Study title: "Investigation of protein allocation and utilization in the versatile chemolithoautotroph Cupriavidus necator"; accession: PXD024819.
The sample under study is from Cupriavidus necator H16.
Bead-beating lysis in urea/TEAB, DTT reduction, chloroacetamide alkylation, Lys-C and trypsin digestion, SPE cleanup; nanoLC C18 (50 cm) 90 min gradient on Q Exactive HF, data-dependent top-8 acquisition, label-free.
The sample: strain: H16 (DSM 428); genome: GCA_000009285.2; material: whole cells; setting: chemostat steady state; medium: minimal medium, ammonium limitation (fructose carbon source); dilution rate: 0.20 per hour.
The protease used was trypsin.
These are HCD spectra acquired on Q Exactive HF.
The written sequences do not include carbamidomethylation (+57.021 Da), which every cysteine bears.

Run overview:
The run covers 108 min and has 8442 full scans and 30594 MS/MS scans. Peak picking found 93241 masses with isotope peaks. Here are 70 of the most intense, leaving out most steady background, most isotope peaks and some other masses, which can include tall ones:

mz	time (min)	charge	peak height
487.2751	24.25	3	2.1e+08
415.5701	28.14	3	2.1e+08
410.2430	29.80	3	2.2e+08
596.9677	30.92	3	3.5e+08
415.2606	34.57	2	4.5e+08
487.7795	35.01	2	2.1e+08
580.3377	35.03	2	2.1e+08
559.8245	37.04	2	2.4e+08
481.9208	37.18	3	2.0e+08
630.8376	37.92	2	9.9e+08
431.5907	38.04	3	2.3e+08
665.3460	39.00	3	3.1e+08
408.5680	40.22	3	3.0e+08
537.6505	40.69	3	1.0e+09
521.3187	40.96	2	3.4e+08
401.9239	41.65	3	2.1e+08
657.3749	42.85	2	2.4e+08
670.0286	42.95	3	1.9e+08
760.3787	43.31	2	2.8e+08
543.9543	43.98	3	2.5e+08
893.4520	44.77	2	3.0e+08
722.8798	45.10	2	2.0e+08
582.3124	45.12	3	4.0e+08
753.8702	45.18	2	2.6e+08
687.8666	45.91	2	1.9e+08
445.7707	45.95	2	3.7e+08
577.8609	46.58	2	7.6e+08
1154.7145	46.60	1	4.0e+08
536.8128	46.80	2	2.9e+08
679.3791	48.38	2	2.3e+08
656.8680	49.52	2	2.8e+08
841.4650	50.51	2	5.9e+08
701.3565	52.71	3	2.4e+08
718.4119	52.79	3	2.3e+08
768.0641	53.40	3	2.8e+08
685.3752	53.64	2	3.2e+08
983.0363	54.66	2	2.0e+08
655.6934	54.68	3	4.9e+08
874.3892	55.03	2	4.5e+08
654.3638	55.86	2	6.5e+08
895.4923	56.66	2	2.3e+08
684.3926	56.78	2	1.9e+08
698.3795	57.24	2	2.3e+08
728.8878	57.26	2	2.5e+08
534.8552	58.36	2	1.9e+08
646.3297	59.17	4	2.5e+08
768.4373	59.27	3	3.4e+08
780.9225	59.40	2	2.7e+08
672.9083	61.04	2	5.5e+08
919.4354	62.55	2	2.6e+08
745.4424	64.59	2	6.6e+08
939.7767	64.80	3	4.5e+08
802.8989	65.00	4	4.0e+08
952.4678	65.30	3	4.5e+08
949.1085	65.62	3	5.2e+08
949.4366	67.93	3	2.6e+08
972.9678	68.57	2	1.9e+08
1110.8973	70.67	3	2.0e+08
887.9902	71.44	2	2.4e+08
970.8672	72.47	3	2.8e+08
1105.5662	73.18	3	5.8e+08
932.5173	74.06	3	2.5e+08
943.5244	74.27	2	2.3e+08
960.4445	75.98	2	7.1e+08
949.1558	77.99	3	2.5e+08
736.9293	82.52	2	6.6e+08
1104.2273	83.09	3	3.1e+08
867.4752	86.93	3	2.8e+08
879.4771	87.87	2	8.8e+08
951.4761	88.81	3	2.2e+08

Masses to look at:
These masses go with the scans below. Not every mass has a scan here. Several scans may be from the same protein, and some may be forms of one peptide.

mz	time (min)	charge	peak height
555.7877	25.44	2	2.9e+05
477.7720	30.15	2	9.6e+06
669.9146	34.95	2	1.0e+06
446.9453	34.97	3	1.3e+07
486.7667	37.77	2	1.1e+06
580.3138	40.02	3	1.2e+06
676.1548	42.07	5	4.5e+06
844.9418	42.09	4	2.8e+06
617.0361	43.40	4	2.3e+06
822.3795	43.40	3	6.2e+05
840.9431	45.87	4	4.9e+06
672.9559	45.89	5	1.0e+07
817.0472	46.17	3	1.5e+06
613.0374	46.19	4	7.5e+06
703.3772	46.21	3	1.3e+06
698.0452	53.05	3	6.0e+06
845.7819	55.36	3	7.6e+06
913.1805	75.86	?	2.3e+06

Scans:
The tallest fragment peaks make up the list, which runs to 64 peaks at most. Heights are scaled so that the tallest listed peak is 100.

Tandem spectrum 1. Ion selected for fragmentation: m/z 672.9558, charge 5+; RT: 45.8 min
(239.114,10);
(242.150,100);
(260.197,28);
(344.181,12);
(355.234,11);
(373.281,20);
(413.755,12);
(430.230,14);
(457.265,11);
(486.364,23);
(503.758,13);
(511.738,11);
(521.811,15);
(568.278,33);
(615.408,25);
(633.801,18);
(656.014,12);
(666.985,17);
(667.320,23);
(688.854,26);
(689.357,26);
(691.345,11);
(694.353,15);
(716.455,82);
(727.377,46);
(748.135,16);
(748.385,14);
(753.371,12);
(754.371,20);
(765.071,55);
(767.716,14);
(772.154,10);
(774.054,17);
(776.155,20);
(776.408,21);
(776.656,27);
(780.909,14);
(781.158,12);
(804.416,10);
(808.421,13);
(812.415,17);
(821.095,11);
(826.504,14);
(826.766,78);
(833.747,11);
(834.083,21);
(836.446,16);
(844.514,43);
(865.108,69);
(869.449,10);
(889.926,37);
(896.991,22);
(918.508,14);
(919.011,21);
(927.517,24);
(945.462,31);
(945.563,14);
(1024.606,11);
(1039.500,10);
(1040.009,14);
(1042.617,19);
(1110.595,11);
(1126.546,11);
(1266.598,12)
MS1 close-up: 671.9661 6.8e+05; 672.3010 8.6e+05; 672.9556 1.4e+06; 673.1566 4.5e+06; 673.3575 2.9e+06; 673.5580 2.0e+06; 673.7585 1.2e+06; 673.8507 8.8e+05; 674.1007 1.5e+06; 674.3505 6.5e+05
Ion assignments:
260.20: y2 +IK
373.28: y3 +I
486.36: y4 +I
615.41: y5 +E
716.46: y6 +T
844.51: y7 +Q
945.56: y8 +T
1042.62: y9 +P
521.81: y9 2+
927.52: y17 2+
242.15: b2 +LQ
355.23: b3 +L
1110.60: b10
688.85: b12 2+ +HE
754.37: b13 2+ +M
945.46: b17 2+
826.50: y7-H2O
413.76: y7-H2O 2+
1024.61: y9-H2O
918.51: y17-H2O 2+
344.18: internal TEI
430.23: internal KAET
457.27: internal TEII
689.36: b12 2+ isotope
919.01: y17-H2O 2+ isotope
What it could be: {"LQLGFSHDVIHEMPEGVKAETPTQTEIIIK": "90%"}
Protein: Large ribosomal subunit protein uL6 (rplF, Q0K634)

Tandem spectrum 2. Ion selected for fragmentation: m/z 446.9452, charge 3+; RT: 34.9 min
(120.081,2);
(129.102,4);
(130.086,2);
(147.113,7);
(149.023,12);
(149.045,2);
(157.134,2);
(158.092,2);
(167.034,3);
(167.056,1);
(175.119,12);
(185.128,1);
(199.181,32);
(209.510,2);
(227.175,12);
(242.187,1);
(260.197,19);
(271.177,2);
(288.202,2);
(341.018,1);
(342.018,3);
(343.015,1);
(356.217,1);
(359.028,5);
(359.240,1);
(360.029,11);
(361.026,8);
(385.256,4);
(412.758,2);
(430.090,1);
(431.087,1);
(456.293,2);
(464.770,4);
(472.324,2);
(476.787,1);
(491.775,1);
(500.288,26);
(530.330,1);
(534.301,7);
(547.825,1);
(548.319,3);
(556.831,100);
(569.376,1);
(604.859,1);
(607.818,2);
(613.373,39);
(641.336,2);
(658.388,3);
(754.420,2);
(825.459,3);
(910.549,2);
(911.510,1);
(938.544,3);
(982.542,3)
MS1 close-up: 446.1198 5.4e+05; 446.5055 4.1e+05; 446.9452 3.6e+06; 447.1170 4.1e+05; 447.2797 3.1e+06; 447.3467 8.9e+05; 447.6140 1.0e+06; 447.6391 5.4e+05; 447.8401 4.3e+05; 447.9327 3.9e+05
Ion assignments:
175.12: y1 +R
288.20: y2 +L
359.24: y3 +A
472.32: y4 +I
658.39: y6 +GE
464.77: y8 2+ +NR
500.29: y9 2+ +A
556.83: y10 2+ +I
613.37: y11 2+ +L
227.18: b2 +IL
158.09: y1-NH3
271.18: y2-NH3
911.51: y8-NH3
982.54: y9-NH3
491.78: y9-NH3 2+
547.83: y10-H2O 2+
548.32: y10-NH3 2+
604.86: y11-NH3 2+
199.18: a2
157.13: internal IA-CO
185.13: internal IA
What it could be: {"ILIANRGEIALR": "95%"}
Protein: Biotin carboxylase (accC2, Q0K6X4)

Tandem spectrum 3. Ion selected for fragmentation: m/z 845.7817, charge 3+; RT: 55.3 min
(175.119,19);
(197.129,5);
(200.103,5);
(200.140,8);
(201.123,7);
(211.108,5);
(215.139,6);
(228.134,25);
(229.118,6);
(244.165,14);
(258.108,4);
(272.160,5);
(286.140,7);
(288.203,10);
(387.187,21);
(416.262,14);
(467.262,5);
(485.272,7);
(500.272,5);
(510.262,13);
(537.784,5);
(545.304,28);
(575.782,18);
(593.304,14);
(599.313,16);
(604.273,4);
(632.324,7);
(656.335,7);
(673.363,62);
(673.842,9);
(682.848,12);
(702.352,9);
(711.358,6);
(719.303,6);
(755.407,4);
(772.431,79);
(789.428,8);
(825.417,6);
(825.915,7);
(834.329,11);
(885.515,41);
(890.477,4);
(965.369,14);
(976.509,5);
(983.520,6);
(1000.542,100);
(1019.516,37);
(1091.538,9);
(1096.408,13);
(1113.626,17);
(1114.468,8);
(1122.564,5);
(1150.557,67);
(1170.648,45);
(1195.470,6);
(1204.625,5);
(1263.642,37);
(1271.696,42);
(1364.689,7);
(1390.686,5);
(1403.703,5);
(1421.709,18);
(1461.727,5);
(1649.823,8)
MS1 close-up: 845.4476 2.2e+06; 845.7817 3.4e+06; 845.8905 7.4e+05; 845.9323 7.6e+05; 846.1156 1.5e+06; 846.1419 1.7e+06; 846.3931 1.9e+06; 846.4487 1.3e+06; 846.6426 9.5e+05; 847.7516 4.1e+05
Ion assignments:
175.12: y1 +R
288.20: y2 +I
416.26: y3 +Q
545.30: y4 +E
673.36: y5 +Q
772.43: y6 +V
885.52: y7 +I
1000.54: y8 +D
1113.63: y9 +I
1170.65: y10 +G
1271.70: y11 +T
228.13: b2 +VQ
593.30: b5 +VEH
789.43: b7 +PV
890.48: b8 +T
1019.52: b9 +E
510.26: b9 2+
1150.56: b10 +M
575.78: b10 2+
1263.64: b11 +I
632.32: b11 2+
1364.69: b12 +T
682.85: b12 2+
1421.71: b13 +G
711.36: b13 2+
1649.82: b15 +ID
825.42: b15 2+
656.34: y5-NH3
755.41: y6-NH3
983.52: y8-NH3
211.11: b2-NH3
673.84: b12-H2O 2+
1403.70: b13-H2O
702.35: b13-H2O 2+
200.14: a2
1122.56: a10
197.13: internal PV
201.12: internal VT
215.14: internal IT
229.12: internal VE
258.11: internal QE
272.16: internal ITG
286.14: internal GID
387.19: internal TGID
825.92: b15 2+ isotope
What it could be: {"VQVEHPVTEMITGIDIVQEQIR with an M+1 precursor": "99%"}
Protein: Biotin carboxylase (accC2, Q0K6X4)

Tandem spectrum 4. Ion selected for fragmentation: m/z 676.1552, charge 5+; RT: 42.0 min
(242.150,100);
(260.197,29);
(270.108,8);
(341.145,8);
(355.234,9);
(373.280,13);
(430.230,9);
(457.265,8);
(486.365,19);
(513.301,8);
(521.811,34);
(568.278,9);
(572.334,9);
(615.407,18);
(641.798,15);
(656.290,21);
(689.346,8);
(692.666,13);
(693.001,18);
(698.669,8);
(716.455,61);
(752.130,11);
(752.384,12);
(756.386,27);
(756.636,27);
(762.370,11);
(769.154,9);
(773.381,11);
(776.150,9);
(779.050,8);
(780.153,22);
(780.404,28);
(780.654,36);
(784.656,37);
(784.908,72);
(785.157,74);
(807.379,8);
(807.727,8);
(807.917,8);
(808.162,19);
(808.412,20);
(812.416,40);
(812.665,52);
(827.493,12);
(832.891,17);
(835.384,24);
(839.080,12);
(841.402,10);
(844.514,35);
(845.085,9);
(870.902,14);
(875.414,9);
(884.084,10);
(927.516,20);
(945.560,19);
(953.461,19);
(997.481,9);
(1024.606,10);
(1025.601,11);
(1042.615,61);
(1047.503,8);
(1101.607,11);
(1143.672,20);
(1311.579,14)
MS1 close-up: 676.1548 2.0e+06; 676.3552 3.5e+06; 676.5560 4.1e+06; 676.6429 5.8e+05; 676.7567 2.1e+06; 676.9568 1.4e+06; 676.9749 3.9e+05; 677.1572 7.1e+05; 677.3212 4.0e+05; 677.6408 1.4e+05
Relative to scan 1, this peptide measures about 16.00 Da heavier. Shared peaks include scan 1's y4, y5, y6, y7, y8, y9, y9 2+ and y17 2+. Moved by the same mass, divided by the ion's charge: that scan's b13 2+ to 762.37, b17 2+ to 953.46.
Ion assignments:
260.20: y2 +IK
373.28: y3 +I
486.37: y4 +I
615.41: y5 +E
716.46: y6 +T
844.51: y7 +Q
945.56: y8 +T
1042.62: y9 +P
521.81: y9 2+
572.33: y10 2+ +T
927.52: y17 2+
756.39: y20 3+ +HEM[Oxidation]
242.15: b2 +LQ
355.23: b3 +L
762.37: b13 2+
875.41: b15 2+ +PE
953.46: b17 2+ +GV
779.05: b21 3+
845.09: b23 3+ +PT
827.49: y7-NH3
1024.61: y9-H2O
513.30: y9-NH3 2+
430.23: internal KAET
457.27: internal TEII
1025.60: y9-H2O isotope
What it could be: {"LQLGFSHDVIHEM[Oxidation]PEGVKAETPTQTEIIIK": "99%"}
Protein: Large ribosomal subunit protein uL6 (rplF, Q0K634)

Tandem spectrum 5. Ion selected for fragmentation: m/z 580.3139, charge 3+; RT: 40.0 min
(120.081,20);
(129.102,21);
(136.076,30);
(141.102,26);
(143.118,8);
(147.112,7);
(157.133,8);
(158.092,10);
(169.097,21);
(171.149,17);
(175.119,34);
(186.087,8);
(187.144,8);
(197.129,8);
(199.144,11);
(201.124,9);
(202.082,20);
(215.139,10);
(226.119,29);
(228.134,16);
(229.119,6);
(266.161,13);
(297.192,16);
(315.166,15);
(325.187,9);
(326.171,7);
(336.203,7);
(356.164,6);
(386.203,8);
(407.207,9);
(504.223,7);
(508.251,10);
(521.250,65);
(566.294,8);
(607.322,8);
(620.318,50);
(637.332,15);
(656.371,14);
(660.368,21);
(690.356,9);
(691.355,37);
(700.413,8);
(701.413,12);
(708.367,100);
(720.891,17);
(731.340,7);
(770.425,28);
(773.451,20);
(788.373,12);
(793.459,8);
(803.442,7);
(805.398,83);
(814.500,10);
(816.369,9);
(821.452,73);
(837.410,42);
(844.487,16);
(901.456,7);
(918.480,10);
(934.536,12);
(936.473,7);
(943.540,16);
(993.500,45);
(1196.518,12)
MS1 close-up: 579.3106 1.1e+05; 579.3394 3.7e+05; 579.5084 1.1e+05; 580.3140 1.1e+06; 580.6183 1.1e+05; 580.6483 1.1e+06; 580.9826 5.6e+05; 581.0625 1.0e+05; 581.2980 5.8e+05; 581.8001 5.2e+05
Ion assignments:
175.12: y1 +R
407.21: y3 +MT
521.25: y4 +N
620.32: y5 +V
691.36: y6 +A
805.40: y7 +N
918.48: y8 +I
199.14: b2 +VV
336.20: b3 +H
566.29: b5 +TE
637.33: b6 +A
708.37: b7 +A
821.45: b8 +L
934.54: b9 +I
158.09: y1-NH3
504.22: y4-NH3
788.37: y7-NH3
901.46: y8-NH3
690.36: b7-H2O
803.44: b8-H2O
171.15: a2
793.46: a8
186.09: internal NA
228.13: internal IN
What it could be: {"VVHTEAALINAVNMTR": "99%"}
Protein: Biotin carboxylase (accC2, Q0K6X4)

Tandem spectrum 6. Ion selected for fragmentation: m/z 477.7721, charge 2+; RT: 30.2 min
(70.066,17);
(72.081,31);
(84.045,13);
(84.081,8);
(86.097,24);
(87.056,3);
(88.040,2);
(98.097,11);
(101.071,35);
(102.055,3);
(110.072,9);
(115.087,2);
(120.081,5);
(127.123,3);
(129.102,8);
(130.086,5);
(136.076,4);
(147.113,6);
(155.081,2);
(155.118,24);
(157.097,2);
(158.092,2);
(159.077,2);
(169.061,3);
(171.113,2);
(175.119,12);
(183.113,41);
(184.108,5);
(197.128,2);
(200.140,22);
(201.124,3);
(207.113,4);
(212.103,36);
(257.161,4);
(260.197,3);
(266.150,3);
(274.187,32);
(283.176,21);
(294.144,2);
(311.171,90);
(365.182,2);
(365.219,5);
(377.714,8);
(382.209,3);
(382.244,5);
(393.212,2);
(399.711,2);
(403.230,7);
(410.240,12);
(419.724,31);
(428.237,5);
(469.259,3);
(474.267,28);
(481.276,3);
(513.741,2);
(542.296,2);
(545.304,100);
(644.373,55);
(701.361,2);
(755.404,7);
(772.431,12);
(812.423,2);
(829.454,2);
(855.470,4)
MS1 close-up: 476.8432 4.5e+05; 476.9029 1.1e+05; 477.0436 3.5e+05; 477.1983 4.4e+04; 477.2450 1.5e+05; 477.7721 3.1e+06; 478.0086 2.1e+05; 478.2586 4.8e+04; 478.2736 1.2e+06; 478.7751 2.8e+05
Ion assignments:
175.12: y1 +R
274.19: y2 +V
403.23: y3 +E
474.27: y4 +A
545.30: y5 +A
644.37: y6 +V
772.43: y7 +Q
829.45: y8 +G
183.11: b2 +[Delta:H(2)C(2)]-VG
311.17: b3 +Q
410.24: b4 +V
481.28: b5 +A
158.09: y1-NH3
257.16: y2-NH3
755.40: y7-NH3
377.71: y7-H2O 2+
812.42: y8-NH3
294.14: b3-NH3
393.21: b4-NH3
98.10: a1
155.12: a2
283.18: a3
382.24: a4
469.26: prec-NH3 2+
171.11: internal VA
72.08: imm(V)
84.05: imm(E-H2O)
101.07: imm(Q)
102.06: imm(E)
What it could be: {"[Delta:H(2)C(2)]-VGQVAAEVR": "85%", "anything else": "15%"}
Protein: Large ribosomal subunit protein uL6 (rplF, Q0K634)

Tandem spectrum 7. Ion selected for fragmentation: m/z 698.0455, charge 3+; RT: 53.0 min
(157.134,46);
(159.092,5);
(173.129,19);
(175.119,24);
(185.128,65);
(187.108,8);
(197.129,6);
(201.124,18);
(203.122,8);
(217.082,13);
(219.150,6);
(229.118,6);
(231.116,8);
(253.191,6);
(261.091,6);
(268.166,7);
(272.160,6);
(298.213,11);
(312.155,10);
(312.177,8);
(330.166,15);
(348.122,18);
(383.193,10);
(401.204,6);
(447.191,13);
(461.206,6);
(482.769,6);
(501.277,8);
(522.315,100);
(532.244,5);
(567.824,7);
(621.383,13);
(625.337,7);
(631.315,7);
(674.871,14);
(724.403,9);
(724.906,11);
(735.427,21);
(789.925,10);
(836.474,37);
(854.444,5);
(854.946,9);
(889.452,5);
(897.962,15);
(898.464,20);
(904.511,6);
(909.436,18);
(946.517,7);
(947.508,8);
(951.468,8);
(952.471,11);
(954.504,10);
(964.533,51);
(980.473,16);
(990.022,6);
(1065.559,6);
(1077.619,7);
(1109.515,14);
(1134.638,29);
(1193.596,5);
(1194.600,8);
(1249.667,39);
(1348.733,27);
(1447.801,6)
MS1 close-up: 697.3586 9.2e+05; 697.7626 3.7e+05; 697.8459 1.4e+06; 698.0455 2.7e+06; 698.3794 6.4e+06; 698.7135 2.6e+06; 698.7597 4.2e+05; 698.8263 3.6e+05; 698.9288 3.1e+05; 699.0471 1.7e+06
Ion assignments:
175.12: y1 +R
312.18: y2 +H
522.32: y4 +PL
621.38: y5 +V
735.43: y6 +N
836.47: y7 +T
964.53: y8 +Q
482.77: y8 2+
1077.62: y9 +I
1134.64: y10 +G
567.82: y10 2+
1249.67: y11 +D
625.34: y11 2+
1348.73: y12 +V
674.87: y12 2+
1447.80: y13 +V
724.40: y13 2+
789.93: y14 2+ +M
854.44: y15 2+ +E
897.96: y16 2+ +S
954.50: y17 2+ +L
990.02: y18 2+ +A
185.13: b2 +IA
298.21: b3 +L
946.52: y8-H2O
947.51: y8-NH3
889.45: y16-NH3 2+
157.13: a2
173.13: internal LS-CO
197.13: internal VP
201.12: internal LS
203.12: internal MV-CO
217.08: internal SE
231.12: internal MV
261.09: internal EM
272.16: internal ALS
312.16: internal LSE-H2O
330.17: internal LSE
348.12: internal SEM
401.20: internal ALSE
447.19: internal SEMV
461.21: internal LSEM
724.91: y13 2+ isotope
854.95: y15 2+ isotope
898.46: y16 2+ isotope
What it could be: {"IALSEMVVDGIQTNVPLHR": "99%"}
Protein: Biotin carboxylase (accC2, Q0K6X4)

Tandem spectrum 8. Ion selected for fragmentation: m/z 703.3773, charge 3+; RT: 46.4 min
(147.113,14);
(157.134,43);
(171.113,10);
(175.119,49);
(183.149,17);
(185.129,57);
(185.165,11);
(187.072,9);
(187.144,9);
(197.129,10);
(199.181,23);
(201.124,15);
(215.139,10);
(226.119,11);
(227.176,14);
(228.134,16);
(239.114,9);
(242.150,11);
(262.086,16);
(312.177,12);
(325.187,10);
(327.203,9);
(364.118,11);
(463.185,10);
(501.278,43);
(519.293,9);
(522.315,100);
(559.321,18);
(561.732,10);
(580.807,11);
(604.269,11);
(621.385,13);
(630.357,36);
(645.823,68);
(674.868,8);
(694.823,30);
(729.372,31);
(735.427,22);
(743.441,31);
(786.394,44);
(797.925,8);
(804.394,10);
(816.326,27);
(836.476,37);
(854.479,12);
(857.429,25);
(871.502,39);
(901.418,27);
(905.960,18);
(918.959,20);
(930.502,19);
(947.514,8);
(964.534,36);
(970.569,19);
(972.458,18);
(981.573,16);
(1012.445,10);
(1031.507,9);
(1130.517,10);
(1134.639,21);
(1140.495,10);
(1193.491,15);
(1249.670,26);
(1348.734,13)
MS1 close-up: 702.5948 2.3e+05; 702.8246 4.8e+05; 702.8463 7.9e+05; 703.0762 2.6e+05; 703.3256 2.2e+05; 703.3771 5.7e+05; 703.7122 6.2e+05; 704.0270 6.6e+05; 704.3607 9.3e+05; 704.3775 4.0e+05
Compared with scan 7, this peptide measures about 16.00 Da heavier. Recurring here: that scan's y5, y6, y7, y8, y10, y11, y12 and y12 2+. Moved by the same mass, divided by the ion's charge: scan 7's y14 2+ to 797.93, y16 2+ to 905.96.
Ion assignments:
175.12: y1 +R
312.18: y2 +H
522.32: y4 +PL
621.39: y5 +V
735.43: y6 +N
836.48: y7 +T
964.53: y8 +Q
1134.64: y10 +GI
1249.67: y11 +D
1348.73: y12 +V
674.87: y12 2+
797.93: y14 2+ +M[Oxidation]V
905.96: y16 2+ +SE
185.13: b2 +IA
1031.51: b10
947.51: y8-NH3
157.13: a2
364.12: internal SEM[Oxidation]
463.19: internal SEM[Oxidation]V
What it could be: {"IALSEM[Oxidation]VVDGIQTNVPLHR": "99%"}
Protein: Biotin carboxylase (accC2, Q0K6X4)

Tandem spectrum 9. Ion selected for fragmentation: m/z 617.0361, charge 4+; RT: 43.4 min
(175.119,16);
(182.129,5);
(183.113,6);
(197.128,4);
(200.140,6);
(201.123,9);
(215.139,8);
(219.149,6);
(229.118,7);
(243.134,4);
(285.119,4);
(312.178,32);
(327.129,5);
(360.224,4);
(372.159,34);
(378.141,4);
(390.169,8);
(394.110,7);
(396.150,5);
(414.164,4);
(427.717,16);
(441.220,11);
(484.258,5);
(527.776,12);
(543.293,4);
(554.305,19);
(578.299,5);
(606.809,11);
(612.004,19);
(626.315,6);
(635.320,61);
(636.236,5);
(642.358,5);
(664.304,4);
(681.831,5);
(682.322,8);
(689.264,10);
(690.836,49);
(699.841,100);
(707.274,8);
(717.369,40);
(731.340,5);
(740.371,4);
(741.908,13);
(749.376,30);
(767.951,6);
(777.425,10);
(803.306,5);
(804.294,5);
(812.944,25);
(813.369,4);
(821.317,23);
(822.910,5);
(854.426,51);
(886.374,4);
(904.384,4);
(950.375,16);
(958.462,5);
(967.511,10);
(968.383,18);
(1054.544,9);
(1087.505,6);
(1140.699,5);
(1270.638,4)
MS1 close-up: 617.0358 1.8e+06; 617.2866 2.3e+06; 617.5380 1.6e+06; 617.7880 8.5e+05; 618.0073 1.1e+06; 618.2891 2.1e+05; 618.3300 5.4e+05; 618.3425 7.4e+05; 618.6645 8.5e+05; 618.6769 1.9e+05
Ion assignments:
175.12: y1 +R
312.18: y2 +H
441.22: y3 +E
554.31: y4 +L
717.37: y5 +Y
854.43: y6 +H
427.72: y6 2+
967.51: y7 +I
484.26: y7 2+
1054.54: y8 +S
527.78: y8 2+
578.30: y9 2+ +T
606.81: y10 2+ +G
635.32: y11 2+ +G
699.84: y12 2+ +E
749.38: y13 2+ +V
822.91: y14 2+ +F
243.13: b2 +EL
390.17: b3 +M[Oxidation]
636.24: b5 +MD
707.27: b6 +A
821.32: b7 +N
968.38: b8 +F
626.32: y11-H2O 2+
690.84: y12-H2O 2+
740.37: y13-H2O 2+
372.16: b3-H2O
689.26: b6-H2O
803.31: b7-H2O
804.29: b7-NH3
904.38: b8-CH4SO
950.38: b8-H2O
215.14: a2
183.11: internal SI-H2O
201.12: internal SI
229.12: internal VE
394.11: internal M[Oxidation]MD
What it could be: {"ELM[Oxidation]MDANFVEGGTSIHYLEHR": "98%"}
Protein: Biotin carboxylase (accC2, Q0K6X4)

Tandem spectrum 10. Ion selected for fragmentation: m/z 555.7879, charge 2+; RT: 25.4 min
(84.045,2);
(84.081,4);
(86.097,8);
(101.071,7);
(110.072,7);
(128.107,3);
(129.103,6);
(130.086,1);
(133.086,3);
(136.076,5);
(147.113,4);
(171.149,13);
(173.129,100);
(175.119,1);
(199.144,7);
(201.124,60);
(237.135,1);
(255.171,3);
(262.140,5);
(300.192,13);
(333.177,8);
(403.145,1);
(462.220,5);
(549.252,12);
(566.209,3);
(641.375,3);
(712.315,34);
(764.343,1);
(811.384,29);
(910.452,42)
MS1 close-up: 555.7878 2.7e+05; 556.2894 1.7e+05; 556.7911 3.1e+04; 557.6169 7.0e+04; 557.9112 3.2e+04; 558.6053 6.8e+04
Ion assignments:
147.11: y1 +K
262.14: y2 +D
333.18: y3 +A
462.22: y4 +E
549.25: y5 +S
712.32: y6 +Y
811.38: y7 +V
910.45: y8 +V
201.12: b2 +TV
300.19: b3 +V
129.10: y1-H2O
130.09: y1-NH3
173.13: a2
171.15: internal VV-CO
199.14: internal VV
403.15: internal SEAD
84.05: imm(E-H2O)
84.08: imm(K-NH3)
136.08: imm(Y)
What it could be: {"TVVVYSEADK": "99%"}
Protein: Biotin carboxylase (accC2, Q0K6X4)

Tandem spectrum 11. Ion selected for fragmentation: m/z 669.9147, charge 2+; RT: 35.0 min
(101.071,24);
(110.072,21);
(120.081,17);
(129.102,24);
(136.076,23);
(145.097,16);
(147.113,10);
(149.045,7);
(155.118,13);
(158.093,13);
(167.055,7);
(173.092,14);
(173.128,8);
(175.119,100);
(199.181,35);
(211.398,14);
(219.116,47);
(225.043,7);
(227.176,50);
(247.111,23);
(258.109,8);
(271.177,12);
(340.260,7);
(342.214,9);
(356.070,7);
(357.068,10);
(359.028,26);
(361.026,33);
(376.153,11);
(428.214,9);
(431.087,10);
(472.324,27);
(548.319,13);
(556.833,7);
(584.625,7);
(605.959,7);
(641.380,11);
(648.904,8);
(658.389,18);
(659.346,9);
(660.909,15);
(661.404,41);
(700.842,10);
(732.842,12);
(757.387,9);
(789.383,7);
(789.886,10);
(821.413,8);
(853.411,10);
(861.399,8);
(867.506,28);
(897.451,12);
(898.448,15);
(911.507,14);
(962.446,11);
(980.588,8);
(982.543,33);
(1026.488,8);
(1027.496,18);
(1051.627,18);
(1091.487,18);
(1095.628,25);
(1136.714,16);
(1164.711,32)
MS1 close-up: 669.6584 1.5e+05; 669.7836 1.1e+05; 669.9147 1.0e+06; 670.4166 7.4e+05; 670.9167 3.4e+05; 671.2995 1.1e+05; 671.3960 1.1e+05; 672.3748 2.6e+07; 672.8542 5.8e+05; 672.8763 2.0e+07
The same neutral mass as scan 2, in a different charge state and at about the same time. The peaks in common include scan 2's b2, y1, y4, y6 and y10 2+.
Ion assignments:
175.12: y1 +R
472.32: y4 +IAL
658.39: y6 +GE
556.83: y10 2+
227.18: b2 +IL
340.26: b3 +I
867.51: b8
980.59: b9 +I
1051.63: b10 +A
1164.71: b11 +L
158.09: y1-NH3
271.18: y2-NH3
342.21: y3-NH3
911.51: y8-NH3
982.54: y9-NH3
1095.63: y10-NH3
548.32: y10-NH3 2+
199.18: a2
1136.71: a11
660.91: prec-H2O 2+
661.40: prec-NH3 2+
What it could be: {"ILIANRGEIALR": "95%"}
Protein: Biotin carboxylase (accC2, Q0K6X4)

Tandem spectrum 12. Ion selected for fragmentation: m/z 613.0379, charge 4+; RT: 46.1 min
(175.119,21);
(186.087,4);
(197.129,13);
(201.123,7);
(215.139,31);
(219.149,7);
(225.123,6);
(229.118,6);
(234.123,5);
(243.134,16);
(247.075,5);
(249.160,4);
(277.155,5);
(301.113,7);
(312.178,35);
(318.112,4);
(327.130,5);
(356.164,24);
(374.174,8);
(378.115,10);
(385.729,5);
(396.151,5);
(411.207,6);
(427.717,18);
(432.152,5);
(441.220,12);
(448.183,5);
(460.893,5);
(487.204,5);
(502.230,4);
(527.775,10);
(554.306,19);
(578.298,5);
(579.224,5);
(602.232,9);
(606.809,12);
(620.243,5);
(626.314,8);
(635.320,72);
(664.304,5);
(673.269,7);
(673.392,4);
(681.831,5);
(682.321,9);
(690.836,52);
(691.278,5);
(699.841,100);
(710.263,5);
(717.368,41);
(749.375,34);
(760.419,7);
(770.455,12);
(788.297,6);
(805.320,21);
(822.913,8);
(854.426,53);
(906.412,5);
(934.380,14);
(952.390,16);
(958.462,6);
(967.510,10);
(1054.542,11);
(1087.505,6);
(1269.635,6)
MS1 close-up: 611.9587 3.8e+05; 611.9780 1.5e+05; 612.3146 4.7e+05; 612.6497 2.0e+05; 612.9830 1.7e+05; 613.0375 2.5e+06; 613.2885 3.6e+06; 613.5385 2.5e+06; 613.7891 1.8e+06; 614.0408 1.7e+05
Compared with scan 9, this peptide measures about 15.99 Da lighter. Recurring here: that scan's y8, y8 2+, y9 2+, y10 2+, y11 2+, y12 2+, y13 2+ and y14 2+. Shifted by that mass: that scan's b3 to 374.17, b5 to 620.24, b6 to 691.28, b7 to 805.32, b8 to 952.39.
Ion assignments:
175.12: y1 +R
312.18: y2 +H
441.22: y3 +E
554.31: y4 +L
717.37: y5 +Y
854.43: y6 +H
427.72: y6 2+
967.51: y7 +I
1054.54: y8 +S
527.78: y8 2+
578.30: y9 2+ +T
606.81: y10 2+ +G
1269.64: y11 +G
635.32: y11 2+
699.84: y12 2+ +E
749.38: y13 2+ +V
822.91: y14 2+ +F
243.13: b2 +EL
374.17: b3 +M
620.24: b5 +MD
691.28: b6 +A
805.32: b7 +N
952.39: b8 +F
626.31: y11-H2O 2+
690.84: y12-H2O 2+
225.12: b2-H2O
356.16: b3-H2O
487.20: b4-H2O
602.23: b5-H2O
673.27: b6-H2O
788.30: b7-NH3
934.38: b8-H2O
215.14: a2
186.09: internal AN
201.12: internal SI
229.12: internal VE
247.08: internal MD
249.16: internal YL-CO
277.16: internal YL
301.11: internal DAN
318.11: internal MDA
378.12: internal MMD
432.15: internal MDAN
448.18: internal DANF
What it could be: {"ELMMDANFVEGGTSIHYLEHR": "99%"}
Protein: Biotin carboxylase (accC2, Q0K6X4)

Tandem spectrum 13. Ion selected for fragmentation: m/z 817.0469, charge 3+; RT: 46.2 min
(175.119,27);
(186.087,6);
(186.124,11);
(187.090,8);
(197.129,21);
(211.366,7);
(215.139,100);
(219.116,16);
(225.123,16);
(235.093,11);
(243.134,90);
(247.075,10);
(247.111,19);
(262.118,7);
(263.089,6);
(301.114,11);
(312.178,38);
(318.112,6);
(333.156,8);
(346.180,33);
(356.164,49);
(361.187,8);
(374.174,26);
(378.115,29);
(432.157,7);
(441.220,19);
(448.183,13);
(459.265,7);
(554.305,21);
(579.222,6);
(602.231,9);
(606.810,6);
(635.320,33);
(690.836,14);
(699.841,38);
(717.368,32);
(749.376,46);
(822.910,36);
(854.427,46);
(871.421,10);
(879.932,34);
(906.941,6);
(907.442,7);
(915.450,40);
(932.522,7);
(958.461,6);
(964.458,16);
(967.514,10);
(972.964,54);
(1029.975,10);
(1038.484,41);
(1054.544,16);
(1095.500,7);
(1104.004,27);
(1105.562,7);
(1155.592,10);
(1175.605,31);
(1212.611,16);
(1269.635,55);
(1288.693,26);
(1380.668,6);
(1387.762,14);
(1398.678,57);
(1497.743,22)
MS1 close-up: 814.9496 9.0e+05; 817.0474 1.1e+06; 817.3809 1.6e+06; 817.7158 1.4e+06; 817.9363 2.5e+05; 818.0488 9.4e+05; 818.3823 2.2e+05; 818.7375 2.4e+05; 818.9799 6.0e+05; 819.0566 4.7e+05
Same neutral mass as scan 12, at another charge and at about the same time. Recurring here: scan 12's y7, y8, y10 2+, y11, y11 2+, y12 2+, y13 2+ and y14 2+.
Ion assignments:
175.12: y1 +R
312.18: y2 +H
441.22: y3 +E
554.31: y4 +L
717.37: y5 +Y
854.43: y6 +H
967.51: y7 +I
1054.54: y8 +S
1155.59: y9 +T
1212.61: y10 +G
606.81: y10 2+
1269.64: y11 +G
635.32: y11 2+
1398.68: y12 +E
699.84: y12 2+
1497.74: y13 +V
749.38: y13 2+
822.91: y14 2+ +F
879.93: y15 2+ +N
915.45: y16 2+ +A
972.96: y17 2+ +D
1038.48: y18 2+ +M
1104.00: y19 2+ +M
243.13: b2 +EL
374.17: b3 +M
1380.67: y12-H2O
690.84: y12-H2O 2+
871.42: y15-NH3 2+
906.94: y16-NH3 2+
964.46: y17-NH3 2+
1029.98: y18-NH3 2+
1095.50: y19-NH3 2+
225.12: b2-H2O
356.16: b3-H2O
602.23: b5-H2O
215.14: a2
346.18: a3
186.09: internal AN
235.09: internal MM-CO
247.08: internal MD
262.12: internal NF
263.09: internal MM
301.11: internal DAN
318.11: internal MDA
333.16: internal ANF
361.19: internal NFV
378.12: internal MMD
432.16: internal MDAN
448.18: internal DANF
907.44: y16-NH3 2+ isotope
What it could be: {"ELMMDANFVEGGTSIHYLEHR": "99%"}
Protein: Biotin carboxylase (accC2, Q0K6X4)

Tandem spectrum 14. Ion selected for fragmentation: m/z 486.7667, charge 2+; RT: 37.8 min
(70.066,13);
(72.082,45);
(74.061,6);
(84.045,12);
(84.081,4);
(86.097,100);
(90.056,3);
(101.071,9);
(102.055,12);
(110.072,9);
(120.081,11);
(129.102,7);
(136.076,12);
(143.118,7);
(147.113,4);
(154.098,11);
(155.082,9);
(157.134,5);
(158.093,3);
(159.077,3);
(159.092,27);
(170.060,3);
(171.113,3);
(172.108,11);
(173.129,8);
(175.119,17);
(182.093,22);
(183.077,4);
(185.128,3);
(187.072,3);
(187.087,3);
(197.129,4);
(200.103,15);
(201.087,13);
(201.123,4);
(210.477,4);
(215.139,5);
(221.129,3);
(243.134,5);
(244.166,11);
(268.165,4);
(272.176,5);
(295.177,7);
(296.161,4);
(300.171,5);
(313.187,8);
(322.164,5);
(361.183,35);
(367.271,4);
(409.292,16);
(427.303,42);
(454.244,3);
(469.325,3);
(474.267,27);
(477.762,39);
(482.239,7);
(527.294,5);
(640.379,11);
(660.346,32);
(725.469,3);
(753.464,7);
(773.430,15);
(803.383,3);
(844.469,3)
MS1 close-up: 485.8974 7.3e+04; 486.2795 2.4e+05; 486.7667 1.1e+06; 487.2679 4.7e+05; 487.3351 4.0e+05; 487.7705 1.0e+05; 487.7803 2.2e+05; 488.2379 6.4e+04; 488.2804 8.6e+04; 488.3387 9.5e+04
Ion assignments:
175.12: y1 +R
361.18: y3 +GE
474.27: y4 +L
660.35: y5 +W
773.43: y6 +I
844.47: y7 +A
200.10: b2 +QA
313.19: b3 +I
158.09: y1-NH3
322.16: y5-NH3 2+
182.09: b2-H2O
183.08: b2-NH3
295.18: b3-H2O
296.16: b3-NH3
482.24: b4-NH3
101.07: a1
172.11: a2
477.76: prec-H2O 2+
143.12: internal LG-CO
157.13: internal AI-CO
159.08: internal GE-CO
171.11: internal LG
185.13: internal AI
187.07: internal GE
272.18: internal IW-CO
300.17: internal IW
84.05: imm(E-H2O)
86.10: imm(L/I)
102.06: imm(E)
159.09: imm(W)
What it could be: {"QAIWLGER": "99%"}
Protein: Biotin carboxylase (accC2, Q0K6X4)

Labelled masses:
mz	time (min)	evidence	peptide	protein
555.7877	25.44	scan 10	TVVVYSEADK	accC2
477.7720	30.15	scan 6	[Delta:H(2)C(2)]-VGQVAAEVR	rplF
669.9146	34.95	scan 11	ILIANRGEIALR	accC2
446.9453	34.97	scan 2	ILIANRGEIALR	accC2
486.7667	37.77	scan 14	QAIWLGER	accC2
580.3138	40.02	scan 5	VVHTEAALINAVNMTR	accC2
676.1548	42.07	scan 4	LQLGFSHDVIHEM[Oxidation]PEGVKAETPTQTEIIIK	rplF
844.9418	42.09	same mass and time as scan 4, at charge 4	LQLGFSHDVIHEM[Oxidation]PEGVKAETPTQTEIIIK	rplF
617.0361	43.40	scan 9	ELM[Oxidation]MDANFVEGGTSIHYLEHR	accC2
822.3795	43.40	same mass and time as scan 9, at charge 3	ELM[Oxidation]MDANFVEGGTSIHYLEHR	accC2
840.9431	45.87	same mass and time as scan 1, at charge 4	LQLGFSHDVIHEMPEGVKAETPTQTEIIIK	rplF
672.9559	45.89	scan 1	LQLGFSHDVIHEMPEGVKAETPTQTEIIIK	rplF
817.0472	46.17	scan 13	ELMMDANFVEGGTSIHYLEHR	accC2
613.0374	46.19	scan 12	ELMMDANFVEGGTSIHYLEHR	accC2
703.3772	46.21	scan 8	IALSEM[Oxidation]VVDGIQTNVPLHR	accC2
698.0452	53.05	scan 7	IALSEMVVDGIQTNVPLHR	accC2
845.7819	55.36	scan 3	VQVEHPVTEMITGIDIVQEQIR with an M+1 precursor	accC2
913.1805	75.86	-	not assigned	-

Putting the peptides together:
- Scans 1, 4 and 6: 2 peptides of Large ribosomal subunit protein uL6 (rplF, Q0K634). These scans cover residues 105-134 and 141-149 of its 177 residues.
- Scans 2, 3, 5, 7, 8, 9, 10, 11, 12, 13 and 14: 7 peptides of Biotin carboxylase (accC2, Q0K6X4). These scans cover residues 5-16, 28-37, 171-186, 221-228, 293-314 and 404-443 of its 450 residues.